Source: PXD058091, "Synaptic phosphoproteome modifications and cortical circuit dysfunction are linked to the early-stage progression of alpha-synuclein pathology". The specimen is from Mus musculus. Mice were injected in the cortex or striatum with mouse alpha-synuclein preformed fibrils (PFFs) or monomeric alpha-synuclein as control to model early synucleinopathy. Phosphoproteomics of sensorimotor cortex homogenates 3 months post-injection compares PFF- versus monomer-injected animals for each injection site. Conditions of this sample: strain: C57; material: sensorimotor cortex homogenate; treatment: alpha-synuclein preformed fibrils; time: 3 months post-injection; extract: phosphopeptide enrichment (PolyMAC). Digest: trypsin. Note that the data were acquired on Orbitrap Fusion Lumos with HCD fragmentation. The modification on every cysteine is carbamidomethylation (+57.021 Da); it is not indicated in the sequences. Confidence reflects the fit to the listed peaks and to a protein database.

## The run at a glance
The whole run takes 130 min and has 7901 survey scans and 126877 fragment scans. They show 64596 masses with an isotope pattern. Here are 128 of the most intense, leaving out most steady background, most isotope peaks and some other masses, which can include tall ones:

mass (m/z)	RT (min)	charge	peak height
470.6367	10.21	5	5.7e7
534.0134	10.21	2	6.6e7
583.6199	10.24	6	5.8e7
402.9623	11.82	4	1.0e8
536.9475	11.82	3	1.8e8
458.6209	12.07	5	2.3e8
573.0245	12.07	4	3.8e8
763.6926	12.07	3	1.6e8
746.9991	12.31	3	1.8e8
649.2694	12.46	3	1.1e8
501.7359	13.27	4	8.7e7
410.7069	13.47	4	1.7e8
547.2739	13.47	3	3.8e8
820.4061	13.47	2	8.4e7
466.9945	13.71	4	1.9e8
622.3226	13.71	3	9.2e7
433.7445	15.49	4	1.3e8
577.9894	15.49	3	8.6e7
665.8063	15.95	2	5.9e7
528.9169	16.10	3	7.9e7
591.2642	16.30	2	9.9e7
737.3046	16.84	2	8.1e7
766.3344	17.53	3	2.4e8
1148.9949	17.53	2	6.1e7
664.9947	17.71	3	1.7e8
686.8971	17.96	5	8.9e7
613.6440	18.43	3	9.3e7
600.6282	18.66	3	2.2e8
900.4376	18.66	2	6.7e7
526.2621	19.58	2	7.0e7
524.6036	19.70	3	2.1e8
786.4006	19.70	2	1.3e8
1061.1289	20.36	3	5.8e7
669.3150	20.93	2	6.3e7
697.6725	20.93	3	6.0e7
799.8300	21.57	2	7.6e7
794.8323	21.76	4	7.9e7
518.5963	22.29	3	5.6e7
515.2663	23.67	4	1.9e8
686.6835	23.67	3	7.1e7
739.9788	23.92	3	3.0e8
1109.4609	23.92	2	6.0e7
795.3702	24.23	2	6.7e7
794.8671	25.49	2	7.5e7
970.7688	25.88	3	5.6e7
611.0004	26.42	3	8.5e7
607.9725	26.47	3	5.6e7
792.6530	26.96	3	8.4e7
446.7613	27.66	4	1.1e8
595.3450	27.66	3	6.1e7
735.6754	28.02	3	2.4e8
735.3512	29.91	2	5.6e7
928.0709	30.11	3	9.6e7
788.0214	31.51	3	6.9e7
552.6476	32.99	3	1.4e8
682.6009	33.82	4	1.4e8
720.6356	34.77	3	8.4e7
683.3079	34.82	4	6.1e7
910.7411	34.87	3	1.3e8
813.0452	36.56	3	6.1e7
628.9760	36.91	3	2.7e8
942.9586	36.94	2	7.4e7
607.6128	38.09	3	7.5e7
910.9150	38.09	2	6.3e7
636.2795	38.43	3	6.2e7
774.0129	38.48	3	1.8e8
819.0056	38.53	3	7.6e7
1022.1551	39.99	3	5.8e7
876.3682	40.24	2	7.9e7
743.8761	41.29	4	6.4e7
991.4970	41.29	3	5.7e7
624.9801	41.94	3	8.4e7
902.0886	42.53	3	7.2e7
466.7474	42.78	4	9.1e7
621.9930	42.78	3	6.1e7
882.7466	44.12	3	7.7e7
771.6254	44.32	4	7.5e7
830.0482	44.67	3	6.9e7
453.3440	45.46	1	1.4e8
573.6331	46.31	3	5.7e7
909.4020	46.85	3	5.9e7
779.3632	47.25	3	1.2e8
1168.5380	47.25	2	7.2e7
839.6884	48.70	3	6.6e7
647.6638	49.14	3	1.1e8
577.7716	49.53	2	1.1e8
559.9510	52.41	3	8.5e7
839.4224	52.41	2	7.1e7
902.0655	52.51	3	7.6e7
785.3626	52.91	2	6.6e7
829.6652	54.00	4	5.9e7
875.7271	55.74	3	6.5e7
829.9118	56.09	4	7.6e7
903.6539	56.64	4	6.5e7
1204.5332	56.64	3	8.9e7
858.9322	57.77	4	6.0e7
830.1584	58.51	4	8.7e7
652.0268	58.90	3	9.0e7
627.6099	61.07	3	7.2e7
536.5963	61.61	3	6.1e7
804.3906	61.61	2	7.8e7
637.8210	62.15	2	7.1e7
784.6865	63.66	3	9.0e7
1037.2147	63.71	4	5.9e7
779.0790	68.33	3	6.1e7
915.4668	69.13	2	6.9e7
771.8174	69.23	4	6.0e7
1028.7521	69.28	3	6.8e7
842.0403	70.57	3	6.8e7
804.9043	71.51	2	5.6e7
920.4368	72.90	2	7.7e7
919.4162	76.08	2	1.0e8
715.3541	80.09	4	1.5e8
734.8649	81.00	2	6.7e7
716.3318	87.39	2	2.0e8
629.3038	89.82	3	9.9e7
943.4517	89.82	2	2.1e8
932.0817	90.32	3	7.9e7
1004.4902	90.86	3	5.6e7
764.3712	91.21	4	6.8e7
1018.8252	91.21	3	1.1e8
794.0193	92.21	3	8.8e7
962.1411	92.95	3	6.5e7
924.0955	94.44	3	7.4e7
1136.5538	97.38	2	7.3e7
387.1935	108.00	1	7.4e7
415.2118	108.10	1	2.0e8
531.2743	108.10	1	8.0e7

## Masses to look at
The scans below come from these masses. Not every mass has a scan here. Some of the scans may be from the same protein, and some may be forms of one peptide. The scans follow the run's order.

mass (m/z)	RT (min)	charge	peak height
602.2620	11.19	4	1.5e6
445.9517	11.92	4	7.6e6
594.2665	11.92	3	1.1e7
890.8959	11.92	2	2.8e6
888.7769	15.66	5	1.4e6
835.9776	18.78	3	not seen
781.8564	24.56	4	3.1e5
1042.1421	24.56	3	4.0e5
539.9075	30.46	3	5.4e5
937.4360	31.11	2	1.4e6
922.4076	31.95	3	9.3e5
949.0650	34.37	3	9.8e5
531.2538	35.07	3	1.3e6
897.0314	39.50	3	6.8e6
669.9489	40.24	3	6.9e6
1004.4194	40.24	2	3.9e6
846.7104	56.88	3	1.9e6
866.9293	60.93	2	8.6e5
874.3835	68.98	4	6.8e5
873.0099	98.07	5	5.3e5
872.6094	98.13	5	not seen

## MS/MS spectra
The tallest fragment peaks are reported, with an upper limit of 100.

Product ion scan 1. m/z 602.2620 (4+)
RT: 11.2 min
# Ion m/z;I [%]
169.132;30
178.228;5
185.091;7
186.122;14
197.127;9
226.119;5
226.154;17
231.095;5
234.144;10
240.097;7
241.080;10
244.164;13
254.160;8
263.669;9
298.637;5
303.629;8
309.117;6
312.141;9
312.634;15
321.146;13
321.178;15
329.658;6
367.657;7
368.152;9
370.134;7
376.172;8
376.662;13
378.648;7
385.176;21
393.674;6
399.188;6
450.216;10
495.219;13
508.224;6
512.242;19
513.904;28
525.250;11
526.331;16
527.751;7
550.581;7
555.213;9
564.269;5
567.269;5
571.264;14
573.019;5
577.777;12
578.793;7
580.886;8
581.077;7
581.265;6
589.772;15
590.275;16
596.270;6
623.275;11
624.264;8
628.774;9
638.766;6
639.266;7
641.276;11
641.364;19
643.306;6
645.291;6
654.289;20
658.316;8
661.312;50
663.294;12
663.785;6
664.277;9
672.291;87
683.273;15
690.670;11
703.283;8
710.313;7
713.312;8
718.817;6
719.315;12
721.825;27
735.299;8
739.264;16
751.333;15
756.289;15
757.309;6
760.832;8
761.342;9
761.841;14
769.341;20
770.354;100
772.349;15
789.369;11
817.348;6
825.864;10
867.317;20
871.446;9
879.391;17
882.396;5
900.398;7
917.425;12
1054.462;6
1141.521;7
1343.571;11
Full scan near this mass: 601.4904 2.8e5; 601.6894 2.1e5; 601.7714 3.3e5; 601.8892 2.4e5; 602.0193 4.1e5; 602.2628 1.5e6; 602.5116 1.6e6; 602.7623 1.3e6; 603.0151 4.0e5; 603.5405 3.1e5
Peptide candidates: {"GKES[Phospho]QEQPVSDSHQQPNESSK": 0.99}
From: SPARC-like protein 1 (Sparcl1, P70663)
Peaks accounted for: 169.13 = int. PV-CO, 186.12 = b2+, 197.13 = int. PV, 226.12 = int. QP, 234.14 = y2+, 321.15 = b6-H3PO4++, 321.18 = y3+, 370.13 = b6++, 385.18 = b7-H3PO4++, 399.19 = int. PVSD, 450.22 = y4+, 512.24 = b5-H3PO4+, 513.90 = y14+++, 527.75 = y9++, 564.27 = y5+, 571.26 = y10++, 623.28 = int. PVSDSH, 628.77 = y11++, 641.28 = b6-H3PO4+, 643.31 = y6-H2O+, 661.31 = y6+, 663.29 = y12-H2O++, 663.79 = y12-NH3++, 672.29 = y12++, 713.31 = y13-NH3++, 721.83 = y13++, 739.26 = b6+, 761.34 = y14-H2O++, 761.84 = y14-NH3++, 769.34 = b7-H3PO4+, 770.35 = y14++, 772.35 = y7-NH3+, 789.37 = y7+, 825.86 = y15-NH3++, 867.32 = b7+, 900.40 = y8-NH3+, 917.43 = y8+, 1141.52 = y10+, 1343.57 = y12+

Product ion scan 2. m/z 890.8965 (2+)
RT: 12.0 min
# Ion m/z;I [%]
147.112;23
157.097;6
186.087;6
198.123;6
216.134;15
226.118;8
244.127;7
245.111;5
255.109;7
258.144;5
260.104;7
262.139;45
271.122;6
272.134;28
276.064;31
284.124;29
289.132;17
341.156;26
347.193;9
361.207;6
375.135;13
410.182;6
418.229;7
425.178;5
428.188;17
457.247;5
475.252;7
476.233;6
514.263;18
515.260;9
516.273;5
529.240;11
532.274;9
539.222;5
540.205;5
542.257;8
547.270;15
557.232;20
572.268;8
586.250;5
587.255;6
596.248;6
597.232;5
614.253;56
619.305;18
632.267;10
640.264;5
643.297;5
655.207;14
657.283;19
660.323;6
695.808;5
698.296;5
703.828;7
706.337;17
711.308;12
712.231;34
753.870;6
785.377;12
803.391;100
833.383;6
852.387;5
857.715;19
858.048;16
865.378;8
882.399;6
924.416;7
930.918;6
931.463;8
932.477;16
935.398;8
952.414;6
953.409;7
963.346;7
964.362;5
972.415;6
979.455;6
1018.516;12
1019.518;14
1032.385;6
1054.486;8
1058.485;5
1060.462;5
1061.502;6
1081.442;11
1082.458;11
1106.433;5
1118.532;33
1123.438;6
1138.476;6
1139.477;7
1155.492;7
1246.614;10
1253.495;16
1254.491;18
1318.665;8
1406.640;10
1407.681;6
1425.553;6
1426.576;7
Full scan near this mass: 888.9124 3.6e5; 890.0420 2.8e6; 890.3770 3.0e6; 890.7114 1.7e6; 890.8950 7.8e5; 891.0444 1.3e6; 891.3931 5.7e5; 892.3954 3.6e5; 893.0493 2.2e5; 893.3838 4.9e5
Peptide candidates: {"DCVCKGEEGAKAEAEK": 0.99}
From: Metallothionein-3 (Mt3, P28184)
Peaks accounted for: 147.11 = y1+, 258.14 = y2-H2O+, 276.06 = b2+, 347.19 = y3+, 375.14 = b3+, 476.23 = y4+, 547.27 = y5+, 703.83 = y13++, 833.38 = y15++, 882.40 = parent-NH3++, 932.48 = y9+, 1061.50 = y10+, 1106.43 = b10+, 1118.53 = y11+, 1246.61 = y12+, 1406.64 = y13+

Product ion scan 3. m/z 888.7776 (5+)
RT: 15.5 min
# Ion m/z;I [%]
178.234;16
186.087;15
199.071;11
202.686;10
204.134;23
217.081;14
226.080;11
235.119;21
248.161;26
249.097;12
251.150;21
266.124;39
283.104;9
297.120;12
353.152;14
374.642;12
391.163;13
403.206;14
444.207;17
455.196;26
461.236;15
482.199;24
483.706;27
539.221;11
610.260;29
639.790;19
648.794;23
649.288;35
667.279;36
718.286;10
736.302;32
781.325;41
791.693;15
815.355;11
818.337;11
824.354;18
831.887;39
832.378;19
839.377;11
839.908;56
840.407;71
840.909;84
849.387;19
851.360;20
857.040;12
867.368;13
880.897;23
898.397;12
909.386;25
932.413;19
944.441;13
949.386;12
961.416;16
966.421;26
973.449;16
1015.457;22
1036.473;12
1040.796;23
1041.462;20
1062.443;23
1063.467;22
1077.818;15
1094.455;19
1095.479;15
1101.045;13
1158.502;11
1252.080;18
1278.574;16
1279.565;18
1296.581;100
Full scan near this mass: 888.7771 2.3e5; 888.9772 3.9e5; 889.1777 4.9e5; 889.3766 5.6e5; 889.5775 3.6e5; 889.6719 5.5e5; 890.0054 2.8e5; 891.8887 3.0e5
Peptide candidates: {"HQSEQGNQGQES[Phospho]DSEAEGEDKAAGSKEHIPHTEQQDQEGK": 0.40, "HQSEQGNQGQESDS[Phospho]EAEGEDKAAGSKEHIPHTEQQDQEGK": 0.30, "HQSEQGNQGQESDSEAEGEDKAAGS[Phospho]KEHIPHTEQQDQEGK": 0.20}
From: SPARC-like protein 1 (Sparcl1, P70663)
Peaks accounted for, taking the likeliest candidate: 186.09 = int. QG, 199.07 = int. SE-H2O, 204.13 = y2+, 217.08 = int. SE, 235.12 = int. PH, 249.10 = b2-NH3+, 251.15 = int. HI, 266.12 = b2+, 297.12 = b5-NH3++, 353.15 = b3+, 391.16 = b7++, 444.21 = y4-NH3+, 455.20 = b8++, 461.24 = y4+, 482.20 = b4+, 483.71 = b9++, 539.22 = b10-NH3++, 610.26 = b5+, 639.79 = y11-H2O++, 648.79 = y11++, 667.28 = b6+, 781.33 = b7+, 815.36 = y7-NH3+, 832.38 = y7+, 840.41 = y23+++, 909.39 = b8+, 949.39 = b9-NH3+, 961.42 = y8+, 966.42 = b9+, 1036.47 = y19-H2O++, 1094.46 = b10+, 1101.05 = y20-NH3++, 1278.57 = y11-H2O+, 1279.57 = y11-NH3+, 1296.58 = y11+

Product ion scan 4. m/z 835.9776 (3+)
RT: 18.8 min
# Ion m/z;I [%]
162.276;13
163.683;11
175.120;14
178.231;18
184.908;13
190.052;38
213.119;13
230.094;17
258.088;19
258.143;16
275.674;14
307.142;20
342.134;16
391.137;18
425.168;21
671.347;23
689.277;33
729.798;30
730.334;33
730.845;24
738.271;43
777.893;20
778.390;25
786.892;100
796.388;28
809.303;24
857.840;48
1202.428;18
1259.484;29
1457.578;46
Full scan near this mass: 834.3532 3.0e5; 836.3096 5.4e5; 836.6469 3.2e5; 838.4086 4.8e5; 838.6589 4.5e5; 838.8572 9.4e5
Peptide candidates: {"[Acetyl]-M[Oxidation]DPETCPCPTGGSCTCSDKCK": 0.90}
From: Metallothionein-3 (Mt3, P28184)
Peaks accounted for: 190.05 = b1+, 307.14 = y2+, 809.30 = y14++, 857.84 = y15++, 1259.48 = y11+, 1457.58 = y13+

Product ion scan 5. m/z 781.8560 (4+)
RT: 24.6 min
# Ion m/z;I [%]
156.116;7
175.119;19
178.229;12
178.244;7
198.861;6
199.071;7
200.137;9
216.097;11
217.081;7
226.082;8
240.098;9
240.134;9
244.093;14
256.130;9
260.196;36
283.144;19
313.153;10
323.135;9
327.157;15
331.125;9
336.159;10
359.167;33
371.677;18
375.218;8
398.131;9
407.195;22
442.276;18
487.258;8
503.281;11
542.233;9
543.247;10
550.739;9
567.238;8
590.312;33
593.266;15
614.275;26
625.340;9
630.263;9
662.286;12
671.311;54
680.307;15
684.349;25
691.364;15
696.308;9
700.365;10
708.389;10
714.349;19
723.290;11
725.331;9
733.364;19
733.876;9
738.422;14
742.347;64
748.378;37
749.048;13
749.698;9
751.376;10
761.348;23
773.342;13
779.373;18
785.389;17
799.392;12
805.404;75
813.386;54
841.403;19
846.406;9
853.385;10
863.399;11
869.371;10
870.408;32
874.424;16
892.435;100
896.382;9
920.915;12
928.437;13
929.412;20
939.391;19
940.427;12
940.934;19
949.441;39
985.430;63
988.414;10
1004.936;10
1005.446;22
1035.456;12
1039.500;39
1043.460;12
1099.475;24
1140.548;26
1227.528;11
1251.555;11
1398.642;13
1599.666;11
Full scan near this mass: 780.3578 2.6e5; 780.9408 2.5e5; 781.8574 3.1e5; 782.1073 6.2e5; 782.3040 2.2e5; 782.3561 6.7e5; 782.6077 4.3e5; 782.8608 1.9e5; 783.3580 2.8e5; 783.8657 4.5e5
Peptide candidates: {"DSRPSQAAGDNQGDEAKEQTFSGGTSQDIK": 0.99}
From: Thyroid hormone receptor-associated protein 3 (Thrap3, Q569Z6)
Peaks accounted for: 200.14 = int. AK, 216.10 = int. SQ, 244.09 = int. QD, 260.20 = y2+, 327.16 = b6-H2O++, 331.13 = int. SQD, 336.16 = b6++, 359.17 = b3+, 371.68 = b7++, 375.22 = y3+, 407.20 = b8++, 503.28 = y4+, 543.25 = b5+, 590.31 = y5+, 614.28 = b12++, 662.29 = b19+++, 671.31 = b6+, 691.36 = y6+, 714.35 = a7+, 725.33 = b7-NH3+, 742.35 = b7+, 748.38 = y7+, 785.39 = a8+, 805.40 = y8+, 813.39 = b8+, 853.39 = b9-NH3+, 870.41 = b9+, 874.42 = y9-H2O+, 892.44 = y9+, 920.92 = y17++, 940.43 = y18-H2O++, 940.93 = y18-NH3++, 949.44 = y18++, 985.43 = b10+, 1039.50 = y10+, 1043.46 = b20++, 1099.48 = b11+, 1140.55 = y11+, 1227.53 = b12+, 1599.67 = b16+

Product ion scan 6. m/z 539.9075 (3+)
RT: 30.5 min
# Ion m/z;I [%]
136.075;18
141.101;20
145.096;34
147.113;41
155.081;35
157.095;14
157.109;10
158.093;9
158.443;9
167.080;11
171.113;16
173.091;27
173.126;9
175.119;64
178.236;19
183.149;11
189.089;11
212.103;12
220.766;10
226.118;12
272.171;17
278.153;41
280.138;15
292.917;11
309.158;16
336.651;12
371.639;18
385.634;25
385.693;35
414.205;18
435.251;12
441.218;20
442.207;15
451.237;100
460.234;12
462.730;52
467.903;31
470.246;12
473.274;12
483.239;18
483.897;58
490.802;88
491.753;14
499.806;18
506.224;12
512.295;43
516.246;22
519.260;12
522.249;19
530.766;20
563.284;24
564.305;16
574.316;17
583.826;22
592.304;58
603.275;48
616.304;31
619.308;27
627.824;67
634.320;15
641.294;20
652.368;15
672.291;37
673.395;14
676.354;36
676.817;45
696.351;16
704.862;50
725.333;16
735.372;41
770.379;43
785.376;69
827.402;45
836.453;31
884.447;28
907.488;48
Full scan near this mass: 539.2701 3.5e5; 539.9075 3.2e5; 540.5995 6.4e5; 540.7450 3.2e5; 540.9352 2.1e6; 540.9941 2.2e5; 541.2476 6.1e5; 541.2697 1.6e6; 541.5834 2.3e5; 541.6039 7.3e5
Peptide candidates: {"AAHS[Phospho]EGHITAGLDMK": 0.85}
From: T-complex protein 1 subunit beta (Cct2, P80314)
Peaks accounted for: 147.11 = y1+, 278.15 = y2+, 280.14 = b3+, 385.63 = b7++, 563.28 = y5+, 616.30 = y6-H2O+, 634.32 = y6+, 672.29 = b7-H3PO4+, 735.37 = y7+, 785.38 = b8-H3PO4+

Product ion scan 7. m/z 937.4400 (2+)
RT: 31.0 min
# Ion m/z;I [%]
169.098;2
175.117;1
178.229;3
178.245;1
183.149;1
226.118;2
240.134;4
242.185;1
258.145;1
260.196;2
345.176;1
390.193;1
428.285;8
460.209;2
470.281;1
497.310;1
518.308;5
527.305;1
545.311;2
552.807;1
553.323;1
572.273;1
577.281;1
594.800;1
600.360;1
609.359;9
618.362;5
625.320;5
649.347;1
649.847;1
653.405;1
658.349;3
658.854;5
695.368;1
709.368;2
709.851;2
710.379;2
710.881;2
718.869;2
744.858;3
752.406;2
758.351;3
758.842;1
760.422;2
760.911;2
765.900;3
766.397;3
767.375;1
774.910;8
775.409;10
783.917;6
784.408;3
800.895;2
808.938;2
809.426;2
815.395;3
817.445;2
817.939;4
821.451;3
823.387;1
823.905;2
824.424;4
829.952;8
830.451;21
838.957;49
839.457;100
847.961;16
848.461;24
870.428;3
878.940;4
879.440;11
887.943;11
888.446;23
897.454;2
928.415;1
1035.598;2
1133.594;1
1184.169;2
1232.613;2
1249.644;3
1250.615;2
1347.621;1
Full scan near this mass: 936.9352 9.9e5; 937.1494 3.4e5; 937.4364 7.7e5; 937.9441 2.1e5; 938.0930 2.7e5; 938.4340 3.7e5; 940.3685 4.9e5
Peptide candidates: {"ASVSDLS[Phospho]PRERS[Phospho]PALK with an M+1 precursor": 0.90}
From: Thyroid hormone receptor-associated protein 3 (Thrap3, Q569Z6)
Peaks accounted for: 240.13 = b3-H2O+, 242.19 = y2-H2O+, 258.15 = b3+, 260.20 = y2+, 345.18 = b4+, 428.29 = y4+, 460.21 = b5+, 497.31 = y5-H3PO4+, 518.31 = y9-H3PO4++, 577.28 = y5-H2O+, 653.41 = y6-H3PO4+, 658.35 = y11-H3PO4++, 658.85 = y11-H3PO4++ isotope, 758.35 = b14-H3PO4++, 887.94 = parent-H3PO4++, 888.45 = parent-H3PO4++ isotope, 928.42 = parent-NH3++, 1035.60 = y9-H3PO4+, 1133.59 = y9+, 1347.62 = b12-H3PO4+

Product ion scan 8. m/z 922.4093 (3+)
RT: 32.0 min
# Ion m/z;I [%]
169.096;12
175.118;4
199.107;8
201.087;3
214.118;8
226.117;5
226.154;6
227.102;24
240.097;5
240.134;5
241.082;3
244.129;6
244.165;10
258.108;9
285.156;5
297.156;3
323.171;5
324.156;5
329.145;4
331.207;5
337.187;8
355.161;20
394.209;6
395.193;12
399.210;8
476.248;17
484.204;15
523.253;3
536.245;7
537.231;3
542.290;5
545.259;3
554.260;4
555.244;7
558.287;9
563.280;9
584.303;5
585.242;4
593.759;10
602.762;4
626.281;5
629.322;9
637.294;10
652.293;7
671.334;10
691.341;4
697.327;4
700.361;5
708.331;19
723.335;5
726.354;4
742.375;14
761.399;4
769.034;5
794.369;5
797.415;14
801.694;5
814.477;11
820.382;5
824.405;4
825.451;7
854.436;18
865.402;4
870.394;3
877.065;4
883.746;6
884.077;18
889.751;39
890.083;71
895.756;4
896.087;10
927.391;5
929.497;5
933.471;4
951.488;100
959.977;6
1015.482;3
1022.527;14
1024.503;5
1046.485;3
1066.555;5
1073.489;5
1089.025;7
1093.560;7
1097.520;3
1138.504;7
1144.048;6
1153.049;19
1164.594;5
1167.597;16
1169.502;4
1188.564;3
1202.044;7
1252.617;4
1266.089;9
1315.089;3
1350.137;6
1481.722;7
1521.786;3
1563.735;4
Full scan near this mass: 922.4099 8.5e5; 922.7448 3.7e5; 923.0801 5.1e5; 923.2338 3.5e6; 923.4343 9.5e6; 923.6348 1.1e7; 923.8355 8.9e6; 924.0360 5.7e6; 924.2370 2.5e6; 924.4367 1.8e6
Peptide candidates: {"RTGES[Phospho]ARSEDDAASGEHDIQIEGVR": 0.30, "RTGESARS[Phospho]EDDAASGEHDIQIEGVR": 0.30, "RT[Phospho]GESARSEDDAASGEHDIQIEGVR": 0.25}
From: Synaptic vesicle 2-related protein (Svop, Q8BFT9)
Peaks accounted for, taking the likeliest candidate: 175.12 = y1+, 331.21 = y3+, 536.25 = b10-H3PO4++, 593.76 = b11-H3PO4++, 697.33 = y13-NH3++, 814.48 = y7+, 889.75 = parent-H3PO4+++, 890.08 = parent-H3PO4+++ isotope, 929.50 = y8+, 1066.56 = y9+, 1252.62 = y11+, 1481.72 = y14+

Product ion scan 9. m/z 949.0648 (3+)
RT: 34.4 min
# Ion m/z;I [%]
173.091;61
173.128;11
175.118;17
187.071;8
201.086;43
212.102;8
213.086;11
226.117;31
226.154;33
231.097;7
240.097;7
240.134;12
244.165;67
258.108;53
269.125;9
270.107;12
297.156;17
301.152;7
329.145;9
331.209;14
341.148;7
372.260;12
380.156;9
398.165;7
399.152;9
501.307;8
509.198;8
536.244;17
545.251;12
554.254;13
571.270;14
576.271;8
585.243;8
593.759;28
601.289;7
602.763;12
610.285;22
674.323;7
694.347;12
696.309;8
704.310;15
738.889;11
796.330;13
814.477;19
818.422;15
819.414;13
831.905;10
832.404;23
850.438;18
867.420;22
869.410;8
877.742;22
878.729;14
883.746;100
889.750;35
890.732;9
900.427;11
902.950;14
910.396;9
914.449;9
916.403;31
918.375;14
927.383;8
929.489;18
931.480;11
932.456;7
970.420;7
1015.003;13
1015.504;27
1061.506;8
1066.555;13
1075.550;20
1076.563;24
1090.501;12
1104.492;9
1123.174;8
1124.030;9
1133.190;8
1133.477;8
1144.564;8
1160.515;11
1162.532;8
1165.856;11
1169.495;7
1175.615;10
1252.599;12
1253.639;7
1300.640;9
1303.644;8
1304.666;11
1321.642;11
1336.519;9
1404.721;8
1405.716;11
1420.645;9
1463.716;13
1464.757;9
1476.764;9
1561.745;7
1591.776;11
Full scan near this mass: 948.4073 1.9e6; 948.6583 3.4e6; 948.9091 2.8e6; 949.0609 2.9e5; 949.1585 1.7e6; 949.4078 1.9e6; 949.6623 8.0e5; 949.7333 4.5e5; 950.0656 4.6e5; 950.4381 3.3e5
Peptide candidates: {"RTGES[Phospho]ARSEDDAAS[Phospho]GEHDIQIEGVR": 0.35, "RTGESARS[Phospho]EDDAAS[Phospho]GEHDIQIEGVR": 0.30, "RT[Phospho]GESARSEDDAAS[Phospho]GEHDIQIEGVR": 0.25}
From: Synaptic vesicle 2-related protein (Svop, Q8BFT9)
Peaks accounted for, taking the likeliest candidate: 175.12 = y1+, 331.21 = y3+, 536.24 = b10-H3PO4++, 585.24 = b10++, 593.76 = b11-H3PO4++, 814.48 = y7+, 916.40 = parent-H3PO4+++, 929.49 = y8+, 1066.56 = y9+, 1321.64 = y12-H3PO4+, 1336.52 = y24-NH3++, 1463.72 = y14-H3PO4+

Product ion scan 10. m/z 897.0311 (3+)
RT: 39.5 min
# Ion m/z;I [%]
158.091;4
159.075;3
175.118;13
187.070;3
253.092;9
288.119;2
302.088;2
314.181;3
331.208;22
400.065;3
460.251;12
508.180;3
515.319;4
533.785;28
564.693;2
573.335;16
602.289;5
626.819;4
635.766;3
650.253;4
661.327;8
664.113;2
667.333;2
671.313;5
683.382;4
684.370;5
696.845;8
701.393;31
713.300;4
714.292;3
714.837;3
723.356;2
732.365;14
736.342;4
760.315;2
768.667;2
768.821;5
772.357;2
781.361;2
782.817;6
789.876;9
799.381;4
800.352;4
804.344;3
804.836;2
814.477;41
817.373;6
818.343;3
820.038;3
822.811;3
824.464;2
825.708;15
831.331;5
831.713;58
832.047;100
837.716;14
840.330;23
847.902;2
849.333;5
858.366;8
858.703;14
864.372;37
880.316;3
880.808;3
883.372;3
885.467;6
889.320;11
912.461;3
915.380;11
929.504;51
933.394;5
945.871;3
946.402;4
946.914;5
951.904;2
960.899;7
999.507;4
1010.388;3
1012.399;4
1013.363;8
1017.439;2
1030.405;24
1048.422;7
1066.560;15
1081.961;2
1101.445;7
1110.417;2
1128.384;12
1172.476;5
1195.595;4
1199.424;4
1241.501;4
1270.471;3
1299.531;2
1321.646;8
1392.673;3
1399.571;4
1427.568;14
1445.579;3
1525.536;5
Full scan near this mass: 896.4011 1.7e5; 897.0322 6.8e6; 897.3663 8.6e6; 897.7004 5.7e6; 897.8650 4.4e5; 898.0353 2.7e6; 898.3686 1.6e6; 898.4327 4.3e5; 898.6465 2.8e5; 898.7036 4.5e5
Peptide candidates: {"TGESARS[Phospho]EDDAAS[Phospho]GEHDIQIEGVR": 0.80, "TGES[Phospho]ARSEDDAAS[Phospho]GEHDIQIEGVR": 0.20}
From: Synaptic vesicle 2-related protein (Svop, Q8BFT9)
Peaks accounted for, taking the likeliest candidate: 158.09 = y1-NH3+, 159.08 = b2+, 175.12 = y1+, 187.07 = int. GE, 253.09 = int. HD, 288.12 = b3+, 314.18 = y3-NH3+, 331.21 = y3+, 460.25 = y4+, 533.79 = y9++, 564.69 = b10++, 573.34 = y5+, 602.29 = b6+, 626.82 = y11++, 661.33 = y12-H3PO4++, 671.31 = b7-H3PO4+, 683.38 = y6-H2O+, 684.37 = y6-NH3+, 696.85 = y13-H3PO4++, 701.39 = y6+, 732.37 = y14-H3PO4++, 772.36 = y14-H2O++, 781.36 = y14++, 789.88 = y15-H3PO4++, 800.35 = b8-H3PO4+, 814.48 = y7+, 864.37 = parent-H3PO4+++, 880.32 = b8-H2O+, 889.32 = b17-H3PO4++, 915.38 = b9-H3PO4+, 929.50 = y8+, 945.87 = b18-H3PO4++, 951.90 = y17-H2O++, 960.90 = y17++, 1013.36 = b9+, 1030.41 = b10-H3PO4+, 1066.56 = y9+, 1101.45 = b11-H3PO4+, 1128.38 = b10+, 1172.48 = b12-H3PO4+, 1195.60 = y10+, 1199.42 = b11+, 1270.47 = b12+, 1321.65 = y12-H3PO4+, 1392.67 = y13-H3PO4+, 1525.54 = b15-H3PO4+

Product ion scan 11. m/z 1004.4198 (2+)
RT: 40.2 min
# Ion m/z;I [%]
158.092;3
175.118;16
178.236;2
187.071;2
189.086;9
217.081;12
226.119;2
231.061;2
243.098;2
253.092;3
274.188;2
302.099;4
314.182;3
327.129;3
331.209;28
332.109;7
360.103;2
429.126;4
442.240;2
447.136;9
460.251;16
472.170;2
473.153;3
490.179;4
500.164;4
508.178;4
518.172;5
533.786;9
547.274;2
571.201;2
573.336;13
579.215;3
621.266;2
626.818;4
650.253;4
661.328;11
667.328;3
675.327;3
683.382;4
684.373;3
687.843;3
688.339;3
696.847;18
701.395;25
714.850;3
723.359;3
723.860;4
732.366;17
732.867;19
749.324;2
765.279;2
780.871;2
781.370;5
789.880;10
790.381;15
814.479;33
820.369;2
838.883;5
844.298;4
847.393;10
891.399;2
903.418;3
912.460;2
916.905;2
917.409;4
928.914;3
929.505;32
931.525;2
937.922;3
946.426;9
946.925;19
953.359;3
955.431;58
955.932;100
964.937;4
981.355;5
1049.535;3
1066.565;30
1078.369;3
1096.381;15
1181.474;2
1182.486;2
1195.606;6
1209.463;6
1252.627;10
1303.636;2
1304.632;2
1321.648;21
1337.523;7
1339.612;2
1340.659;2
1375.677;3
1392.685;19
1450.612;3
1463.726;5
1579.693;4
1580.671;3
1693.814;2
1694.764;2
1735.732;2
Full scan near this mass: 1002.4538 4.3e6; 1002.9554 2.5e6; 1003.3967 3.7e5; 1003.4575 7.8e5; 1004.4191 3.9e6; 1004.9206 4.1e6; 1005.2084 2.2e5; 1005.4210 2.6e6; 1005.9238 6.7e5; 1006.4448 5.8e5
Peptide candidates: {"SEDDAAS[Phospho]GEHDIQIEGVR": 0.99}
From: Synaptic vesicle 2-related protein (Svop, Q8BFT9)
Peaks accounted for: 158.09 = y1-NH3+, 175.12 = y1+, 187.07 = int. DA, 189.09 = a2+, 217.08 = b2+, 231.06 = int. DD, 253.09 = int. HD, 274.19 = y2+, 302.10 = int. DDA, 314.18 = y3-NH3+, 331.21 = y3+, 332.11 = b3+, 360.10 = int. EDD, 429.13 = b4-H2O+, 442.24 = y4-H2O+, 447.14 = b4+, 460.25 = y4+, 490.18 = a5+, 500.16 = b5-H2O+, 518.17 = b5+, 533.79 = y9++, 571.20 = b6-H2O+, 573.34 = y5+, 626.82 = y11++, 661.33 = y12-H3PO4++, 683.38 = y6-H2O+, 684.37 = y6-NH3+, 696.85 = y13-H3PO4++, 701.40 = y6+, 732.37 = y14-H3PO4++, 732.87 = y14-H3PO4++ isotope, 789.88 = y15-H3PO4++, 790.38 = y15-H3PO4++ isotope, 814.48 = y7+, 844.30 = b9-H3PO4+, 847.39 = y16-H3PO4++, 929.51 = y8+, 955.43 = parent-H3PO4++, 955.93 = parent-H3PO4++ isotope, 981.36 = b10-H3PO4+, 1049.54 = y9-NH3+, 1066.57 = y9+, 1096.38 = b11-H3PO4+, 1195.61 = y10+, 1209.46 = b12-H3PO4+, 1252.63 = y11+, 1321.65 = y12-H3PO4+, 1337.52 = b13-H3PO4+, 1392.69 = y13-H3PO4+, 1450.61 = b14-H3PO4+, 1463.73 = y14-H3PO4+, 1735.73 = b17-H3PO4+

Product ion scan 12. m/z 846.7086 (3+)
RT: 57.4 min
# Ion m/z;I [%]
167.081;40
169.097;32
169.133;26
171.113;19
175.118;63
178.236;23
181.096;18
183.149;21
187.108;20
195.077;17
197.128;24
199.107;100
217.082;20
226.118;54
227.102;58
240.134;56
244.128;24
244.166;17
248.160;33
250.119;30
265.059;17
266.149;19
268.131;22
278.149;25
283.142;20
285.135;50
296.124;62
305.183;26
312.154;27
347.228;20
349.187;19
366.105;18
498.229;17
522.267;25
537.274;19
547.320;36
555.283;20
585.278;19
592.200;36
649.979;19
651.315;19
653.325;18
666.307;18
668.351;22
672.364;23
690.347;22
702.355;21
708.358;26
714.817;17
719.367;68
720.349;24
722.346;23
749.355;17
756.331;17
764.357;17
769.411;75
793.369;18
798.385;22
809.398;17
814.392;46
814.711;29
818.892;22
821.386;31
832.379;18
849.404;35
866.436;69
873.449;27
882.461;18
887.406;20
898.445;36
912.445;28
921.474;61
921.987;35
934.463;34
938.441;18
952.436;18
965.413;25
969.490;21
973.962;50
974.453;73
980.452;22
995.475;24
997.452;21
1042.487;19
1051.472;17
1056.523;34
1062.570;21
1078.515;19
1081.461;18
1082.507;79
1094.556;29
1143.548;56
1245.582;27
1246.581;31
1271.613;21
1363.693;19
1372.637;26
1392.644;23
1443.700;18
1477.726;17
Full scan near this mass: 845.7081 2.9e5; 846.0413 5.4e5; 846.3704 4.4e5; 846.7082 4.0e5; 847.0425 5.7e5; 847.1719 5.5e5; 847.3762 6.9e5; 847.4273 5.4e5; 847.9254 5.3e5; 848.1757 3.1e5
Peptide candidates: {"TPS[Phospho]PEPVDKDFYSEFGDKNTGK": 0.90, "T[Phospho]PSPEPVDKDFYSEFGDKNTGK": 0.05}
From: Nischarin (Nisch, Q80TM9)
Peaks accounted for, taking the likeliest candidate: 171.11 = a2+, 181.10 = b2-H2O+, 187.11 = y2-NH3+, 199.11 = b2+, 268.13 = b3-H3PO4+, 305.18 = y3+, 312.15 = int. PVD, 366.11 = b3+, 547.32 = y5+, 592.20 = b5+, 690.35 = b7-H3PO4+, 719.37 = y7+, 849.40 = y8-NH3+, 866.44 = y8+, 973.96 = y17++, 995.48 = y9+, 1082.51 = y10+, 1245.58 = y11+, 1246.58 = y11+ isotope, 1392.64 = y12+

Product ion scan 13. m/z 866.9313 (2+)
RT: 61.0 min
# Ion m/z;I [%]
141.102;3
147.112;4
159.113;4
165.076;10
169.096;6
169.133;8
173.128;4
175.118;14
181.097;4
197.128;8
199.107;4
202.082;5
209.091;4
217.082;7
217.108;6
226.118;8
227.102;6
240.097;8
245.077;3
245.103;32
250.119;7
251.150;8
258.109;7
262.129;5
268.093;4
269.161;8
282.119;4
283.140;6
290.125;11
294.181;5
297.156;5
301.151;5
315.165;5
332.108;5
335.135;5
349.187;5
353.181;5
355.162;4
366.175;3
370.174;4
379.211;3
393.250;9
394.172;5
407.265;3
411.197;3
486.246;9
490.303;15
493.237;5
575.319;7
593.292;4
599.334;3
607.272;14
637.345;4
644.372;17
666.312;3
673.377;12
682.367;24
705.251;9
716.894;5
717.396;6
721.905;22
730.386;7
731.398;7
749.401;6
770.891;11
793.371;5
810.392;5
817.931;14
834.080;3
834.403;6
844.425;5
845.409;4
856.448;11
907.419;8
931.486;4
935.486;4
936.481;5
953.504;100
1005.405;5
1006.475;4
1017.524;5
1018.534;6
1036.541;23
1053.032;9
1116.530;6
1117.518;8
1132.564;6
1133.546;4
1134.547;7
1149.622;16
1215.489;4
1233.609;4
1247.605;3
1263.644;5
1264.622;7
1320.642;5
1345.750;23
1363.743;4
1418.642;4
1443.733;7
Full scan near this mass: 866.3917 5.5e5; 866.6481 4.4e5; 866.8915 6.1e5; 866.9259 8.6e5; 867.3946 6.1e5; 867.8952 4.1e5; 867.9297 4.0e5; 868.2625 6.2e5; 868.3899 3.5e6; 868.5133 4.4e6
Peptide candidates: no confident match

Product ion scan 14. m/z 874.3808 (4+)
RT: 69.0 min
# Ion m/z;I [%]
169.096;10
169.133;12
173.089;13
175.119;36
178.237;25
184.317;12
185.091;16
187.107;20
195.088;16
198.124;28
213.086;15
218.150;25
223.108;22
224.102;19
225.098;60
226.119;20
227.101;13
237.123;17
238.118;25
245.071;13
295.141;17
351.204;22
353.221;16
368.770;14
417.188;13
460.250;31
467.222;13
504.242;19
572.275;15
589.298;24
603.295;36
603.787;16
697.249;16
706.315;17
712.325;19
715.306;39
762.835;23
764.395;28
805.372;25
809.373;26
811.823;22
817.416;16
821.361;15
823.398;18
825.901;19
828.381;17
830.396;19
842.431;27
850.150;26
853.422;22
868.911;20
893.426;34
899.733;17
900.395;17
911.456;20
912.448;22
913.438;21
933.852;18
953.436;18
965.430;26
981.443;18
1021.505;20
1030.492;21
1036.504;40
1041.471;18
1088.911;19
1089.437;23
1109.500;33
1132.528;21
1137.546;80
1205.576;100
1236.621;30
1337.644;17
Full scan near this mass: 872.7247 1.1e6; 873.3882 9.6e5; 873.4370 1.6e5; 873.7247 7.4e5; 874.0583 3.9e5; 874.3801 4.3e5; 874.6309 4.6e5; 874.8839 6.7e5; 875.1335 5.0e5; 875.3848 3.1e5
Peptide candidates: {"SHGGAGDN[Deamidated]GGGDDSKHGAGDDYFIPSQEFLEAER with an M+1 precursor": 0.40, "SHGGAGDNGGGDDSKHGAGDDYFIPSQEFLEAER with an M+2 precursor": 0.15}
From: SPARC-like protein 1 (Sparcl1, P70663), if the peptide is right
Peaks accounted for, taking the likeliest candidate: 175.12 = y1+, 225.10 = b2+, 504.24 = y4+, 603.30 = y10++, 697.25 = b8+, 764.40 = y6+, 893.43 = y7+, 1021.51 = y8+, 1205.58 = y10+

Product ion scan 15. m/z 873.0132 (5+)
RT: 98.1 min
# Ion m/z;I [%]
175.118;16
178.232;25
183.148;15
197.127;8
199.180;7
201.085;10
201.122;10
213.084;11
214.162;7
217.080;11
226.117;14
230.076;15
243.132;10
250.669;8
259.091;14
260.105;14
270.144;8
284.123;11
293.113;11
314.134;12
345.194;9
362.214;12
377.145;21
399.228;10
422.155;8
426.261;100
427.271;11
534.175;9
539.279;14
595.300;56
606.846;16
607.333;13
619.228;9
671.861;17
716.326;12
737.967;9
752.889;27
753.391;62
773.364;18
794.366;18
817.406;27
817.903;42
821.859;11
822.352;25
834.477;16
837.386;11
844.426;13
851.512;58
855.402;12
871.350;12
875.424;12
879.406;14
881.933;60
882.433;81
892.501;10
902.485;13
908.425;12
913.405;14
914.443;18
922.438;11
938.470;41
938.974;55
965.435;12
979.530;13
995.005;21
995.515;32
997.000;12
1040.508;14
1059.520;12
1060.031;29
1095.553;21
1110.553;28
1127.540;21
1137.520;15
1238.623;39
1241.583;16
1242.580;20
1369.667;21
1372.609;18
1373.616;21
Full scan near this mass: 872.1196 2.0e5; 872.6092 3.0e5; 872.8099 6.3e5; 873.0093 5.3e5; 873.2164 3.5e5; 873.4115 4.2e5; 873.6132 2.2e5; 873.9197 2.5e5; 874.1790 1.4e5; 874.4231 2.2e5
Peptide candidates: {"LPPIHQFS[Phospho]IES[Phospho]DTDLSETAELIEEYEVFDPTRPRPK with an M+2 precursor": 0.25, "LPPIHQFS[Phospho]IESDTDLS[Phospho]ETAELIEEYEVFDPTRPRPK with an M+2 precursor": 0.25, "LPPIHQFS[Phospho]IESDT[Phospho]DLSETAELIEEYEVFDPTRPRPK with an M+2 precursor": 0.20, "LPPIHQFS[Phospho]IESDTDLSET[Phospho]AELIEEYEVFDPTRPRPK with an M+2 precursor": 0.10}
From: Adenylate kinase isoenzyme 5 (Ak5, Q920P5), if the peptide is right
Peaks accounted for, taking the likeliest candidate: 183.15 = a2+, 314.13 = int. DPT, 422.16 = int. EEY, 426.26 = y7++, 606.85 = y10++, 752.89 = y12++, 753.39 = y12++ isotope, 817.41 = y13++, 817.90 = y13++ isotope, 821.86 = b14-H3PO4++, 834.48 = y7-NH3+, 851.51 = y7+, 881.93 = y14++, 882.43 = y14++ isotope, 902.49 = b8-H3PO4+, 938.47 = y15++, 938.97 = y15++ isotope, 995.01 = y16++, 995.52 = y16++ isotope, 1059.52 = y17++, 1242.58 = b10+, 1372.61 = b34+++

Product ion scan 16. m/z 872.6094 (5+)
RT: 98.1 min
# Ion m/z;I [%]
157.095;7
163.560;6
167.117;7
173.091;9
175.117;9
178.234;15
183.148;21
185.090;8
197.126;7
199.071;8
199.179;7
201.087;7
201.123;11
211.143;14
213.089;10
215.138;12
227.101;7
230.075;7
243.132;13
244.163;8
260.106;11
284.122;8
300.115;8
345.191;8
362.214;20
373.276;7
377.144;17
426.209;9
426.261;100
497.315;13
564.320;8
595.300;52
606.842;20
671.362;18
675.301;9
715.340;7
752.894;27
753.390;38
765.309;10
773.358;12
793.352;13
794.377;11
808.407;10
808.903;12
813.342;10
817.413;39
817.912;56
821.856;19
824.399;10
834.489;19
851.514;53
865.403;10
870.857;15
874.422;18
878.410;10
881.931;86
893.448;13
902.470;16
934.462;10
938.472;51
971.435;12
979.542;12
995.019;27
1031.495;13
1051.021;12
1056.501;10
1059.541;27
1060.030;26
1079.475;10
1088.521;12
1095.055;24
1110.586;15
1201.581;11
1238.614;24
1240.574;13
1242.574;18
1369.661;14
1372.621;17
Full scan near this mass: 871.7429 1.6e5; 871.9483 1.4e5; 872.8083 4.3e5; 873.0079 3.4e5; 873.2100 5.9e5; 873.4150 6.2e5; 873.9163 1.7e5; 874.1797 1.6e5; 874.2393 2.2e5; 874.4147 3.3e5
Peptide candidates: {"LPPIHQFS[Phospho]IES[Phospho]DTDLSETAELIEEYEVFDPTRPRPK": 0.35, "LPPIHQFS[Phospho]IESDT[Phospho]DLSETAELIEEYEVFDPTRPRPK": 0.20, "LPPIHQFS[Phospho]IESDTDLS[Phospho]ETAELIEEYEVFDPTRPRPK": 0.20, "LPPIHQFS[Phospho]IESDTDLSET[Phospho]AELIEEYEVFDPTRPRPK": 0.05}
From: Adenylate kinase isoenzyme 5 (Ak5, Q920P5)
Peaks accounted for, taking the likeliest candidate: 173.09 = int. TA, 183.15 = a2+, 201.09 = int. AE, 201.12 = int. LS, 211.14 = b2+, 215.14 = int. IE-CO, 243.13 = int. IE, 244.16 = y2+, 426.26 = y7++, 497.32 = y4+, 606.84 = y10++, 671.36 = y11++, 752.89 = y12++, 753.39 = y12++ isotope, 808.41 = y13-H2O++, 808.90 = y13-NH3++, 817.41 = y13++, 817.91 = y13++ isotope, 821.86 = b14-H3PO4++, 834.49 = y7-NH3+, 851.51 = y7+, 881.93 = y14++, 938.47 = y15++, 995.02 = y16++, 1051.02 = y17-NH3++, 1059.54 = y17++, 1095.06 = y18++, 1201.58 = y20-NH3++, 1242.57 = b10+, 1372.62 = b34+++

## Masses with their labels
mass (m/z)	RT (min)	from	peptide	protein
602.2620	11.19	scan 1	GKES[Phospho]QEQPVSDSHQQPNESSK	Sparcl1
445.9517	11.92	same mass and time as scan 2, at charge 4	DCVCKGEEGAKAEAEK	Mt3
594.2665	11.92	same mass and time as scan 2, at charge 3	DCVCKGEEGAKAEAEK	Mt3
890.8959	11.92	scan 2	DCVCKGEEGAKAEAEK	Mt3
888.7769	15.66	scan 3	HQSEQGNQGQES[Phospho]DSEAEGEDKAAGSKEHIPHTEQQDQEGK (site uncertain)	Sparcl1
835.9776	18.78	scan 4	[Acetyl]-M[Oxidation]DPETCPCPTGGSCTCSDKCK	Mt3
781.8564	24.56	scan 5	DSRPSQAAGDNQGDEAKEQTFSGGTSQDIK	Thrap3
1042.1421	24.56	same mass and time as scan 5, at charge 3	DSRPSQAAGDNQGDEAKEQTFSGGTSQDIK	Thrap3
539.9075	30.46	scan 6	AAHS[Phospho]EGHITAGLDMK	Cct2
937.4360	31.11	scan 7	ASVSDLS[Phospho]PRERS[Phospho]PALK with an M+1 precursor	Thrap3
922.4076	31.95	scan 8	RTGES[Phospho]ARSEDDAASGEHDIQIEGVR (site uncertain)	Svop
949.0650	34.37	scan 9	RTGES[Phospho]ARSEDDAAS[Phospho]GEHDIQIEGVR (site uncertain)	Svop
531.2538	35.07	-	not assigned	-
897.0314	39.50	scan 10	TGESARS[Phospho]EDDAAS[Phospho]GEHDIQIEGVR (site uncertain)	Svop
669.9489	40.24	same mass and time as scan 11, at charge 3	SEDDAAS[Phospho]GEHDIQIEGVR	Svop
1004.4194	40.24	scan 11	SEDDAAS[Phospho]GEHDIQIEGVR	Svop
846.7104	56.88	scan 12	TPS[Phospho]PEPVDKDFYSEFGDKNTGK (site uncertain)	Nisch
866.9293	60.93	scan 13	not assigned	-
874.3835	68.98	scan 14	SHGGAGDN[Deamidated]GGGDDSKHGAGDDYFIPSQEFLEAER with an M+1 precursor (only a guess)	Sparcl1, if the peptide is right
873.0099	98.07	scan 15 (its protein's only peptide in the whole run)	LPPIHQFS[Phospho]IES[Phospho]DTDLSETAELIEEYEVFDPTRPRPK with an M+2 precursor (only a guess)	Ak5, if the peptide is right (rests on one peptide)
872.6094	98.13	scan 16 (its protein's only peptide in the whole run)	LPPIHQFS[Phospho]IES[Phospho]DTDLSETAELIEEYEVFDPTRPRPK (site uncertain)	Ak5 (rests on one peptide)

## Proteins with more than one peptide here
- Scans 1 and 3: 2 peptides of SPARC-like protein 1 (Sparcl1, P70663). These scans cover residues 152-172 and 259-298 of its 650 residues. Scan 14 may belong here too.
- Scans 2 and 4: 2 peptides of Metallothionein-3 (Mt3, P28184). These scans cover residues 1-21 and 48-63 of its 68 residues.
- Scans 5 and 7: 2 peptides of Thyroid hormone receptor-associated protein 3 (Thrap3, Q569Z6). These scans cover residues 186-215 and 237-252 of its 951 residues.
- Scans 8, 9, 10 and 11: 3 peptides of Synaptic vesicle 2-related protein (Svop, Q8BFT9). These scans cover residues 18-42 of its 548 residues.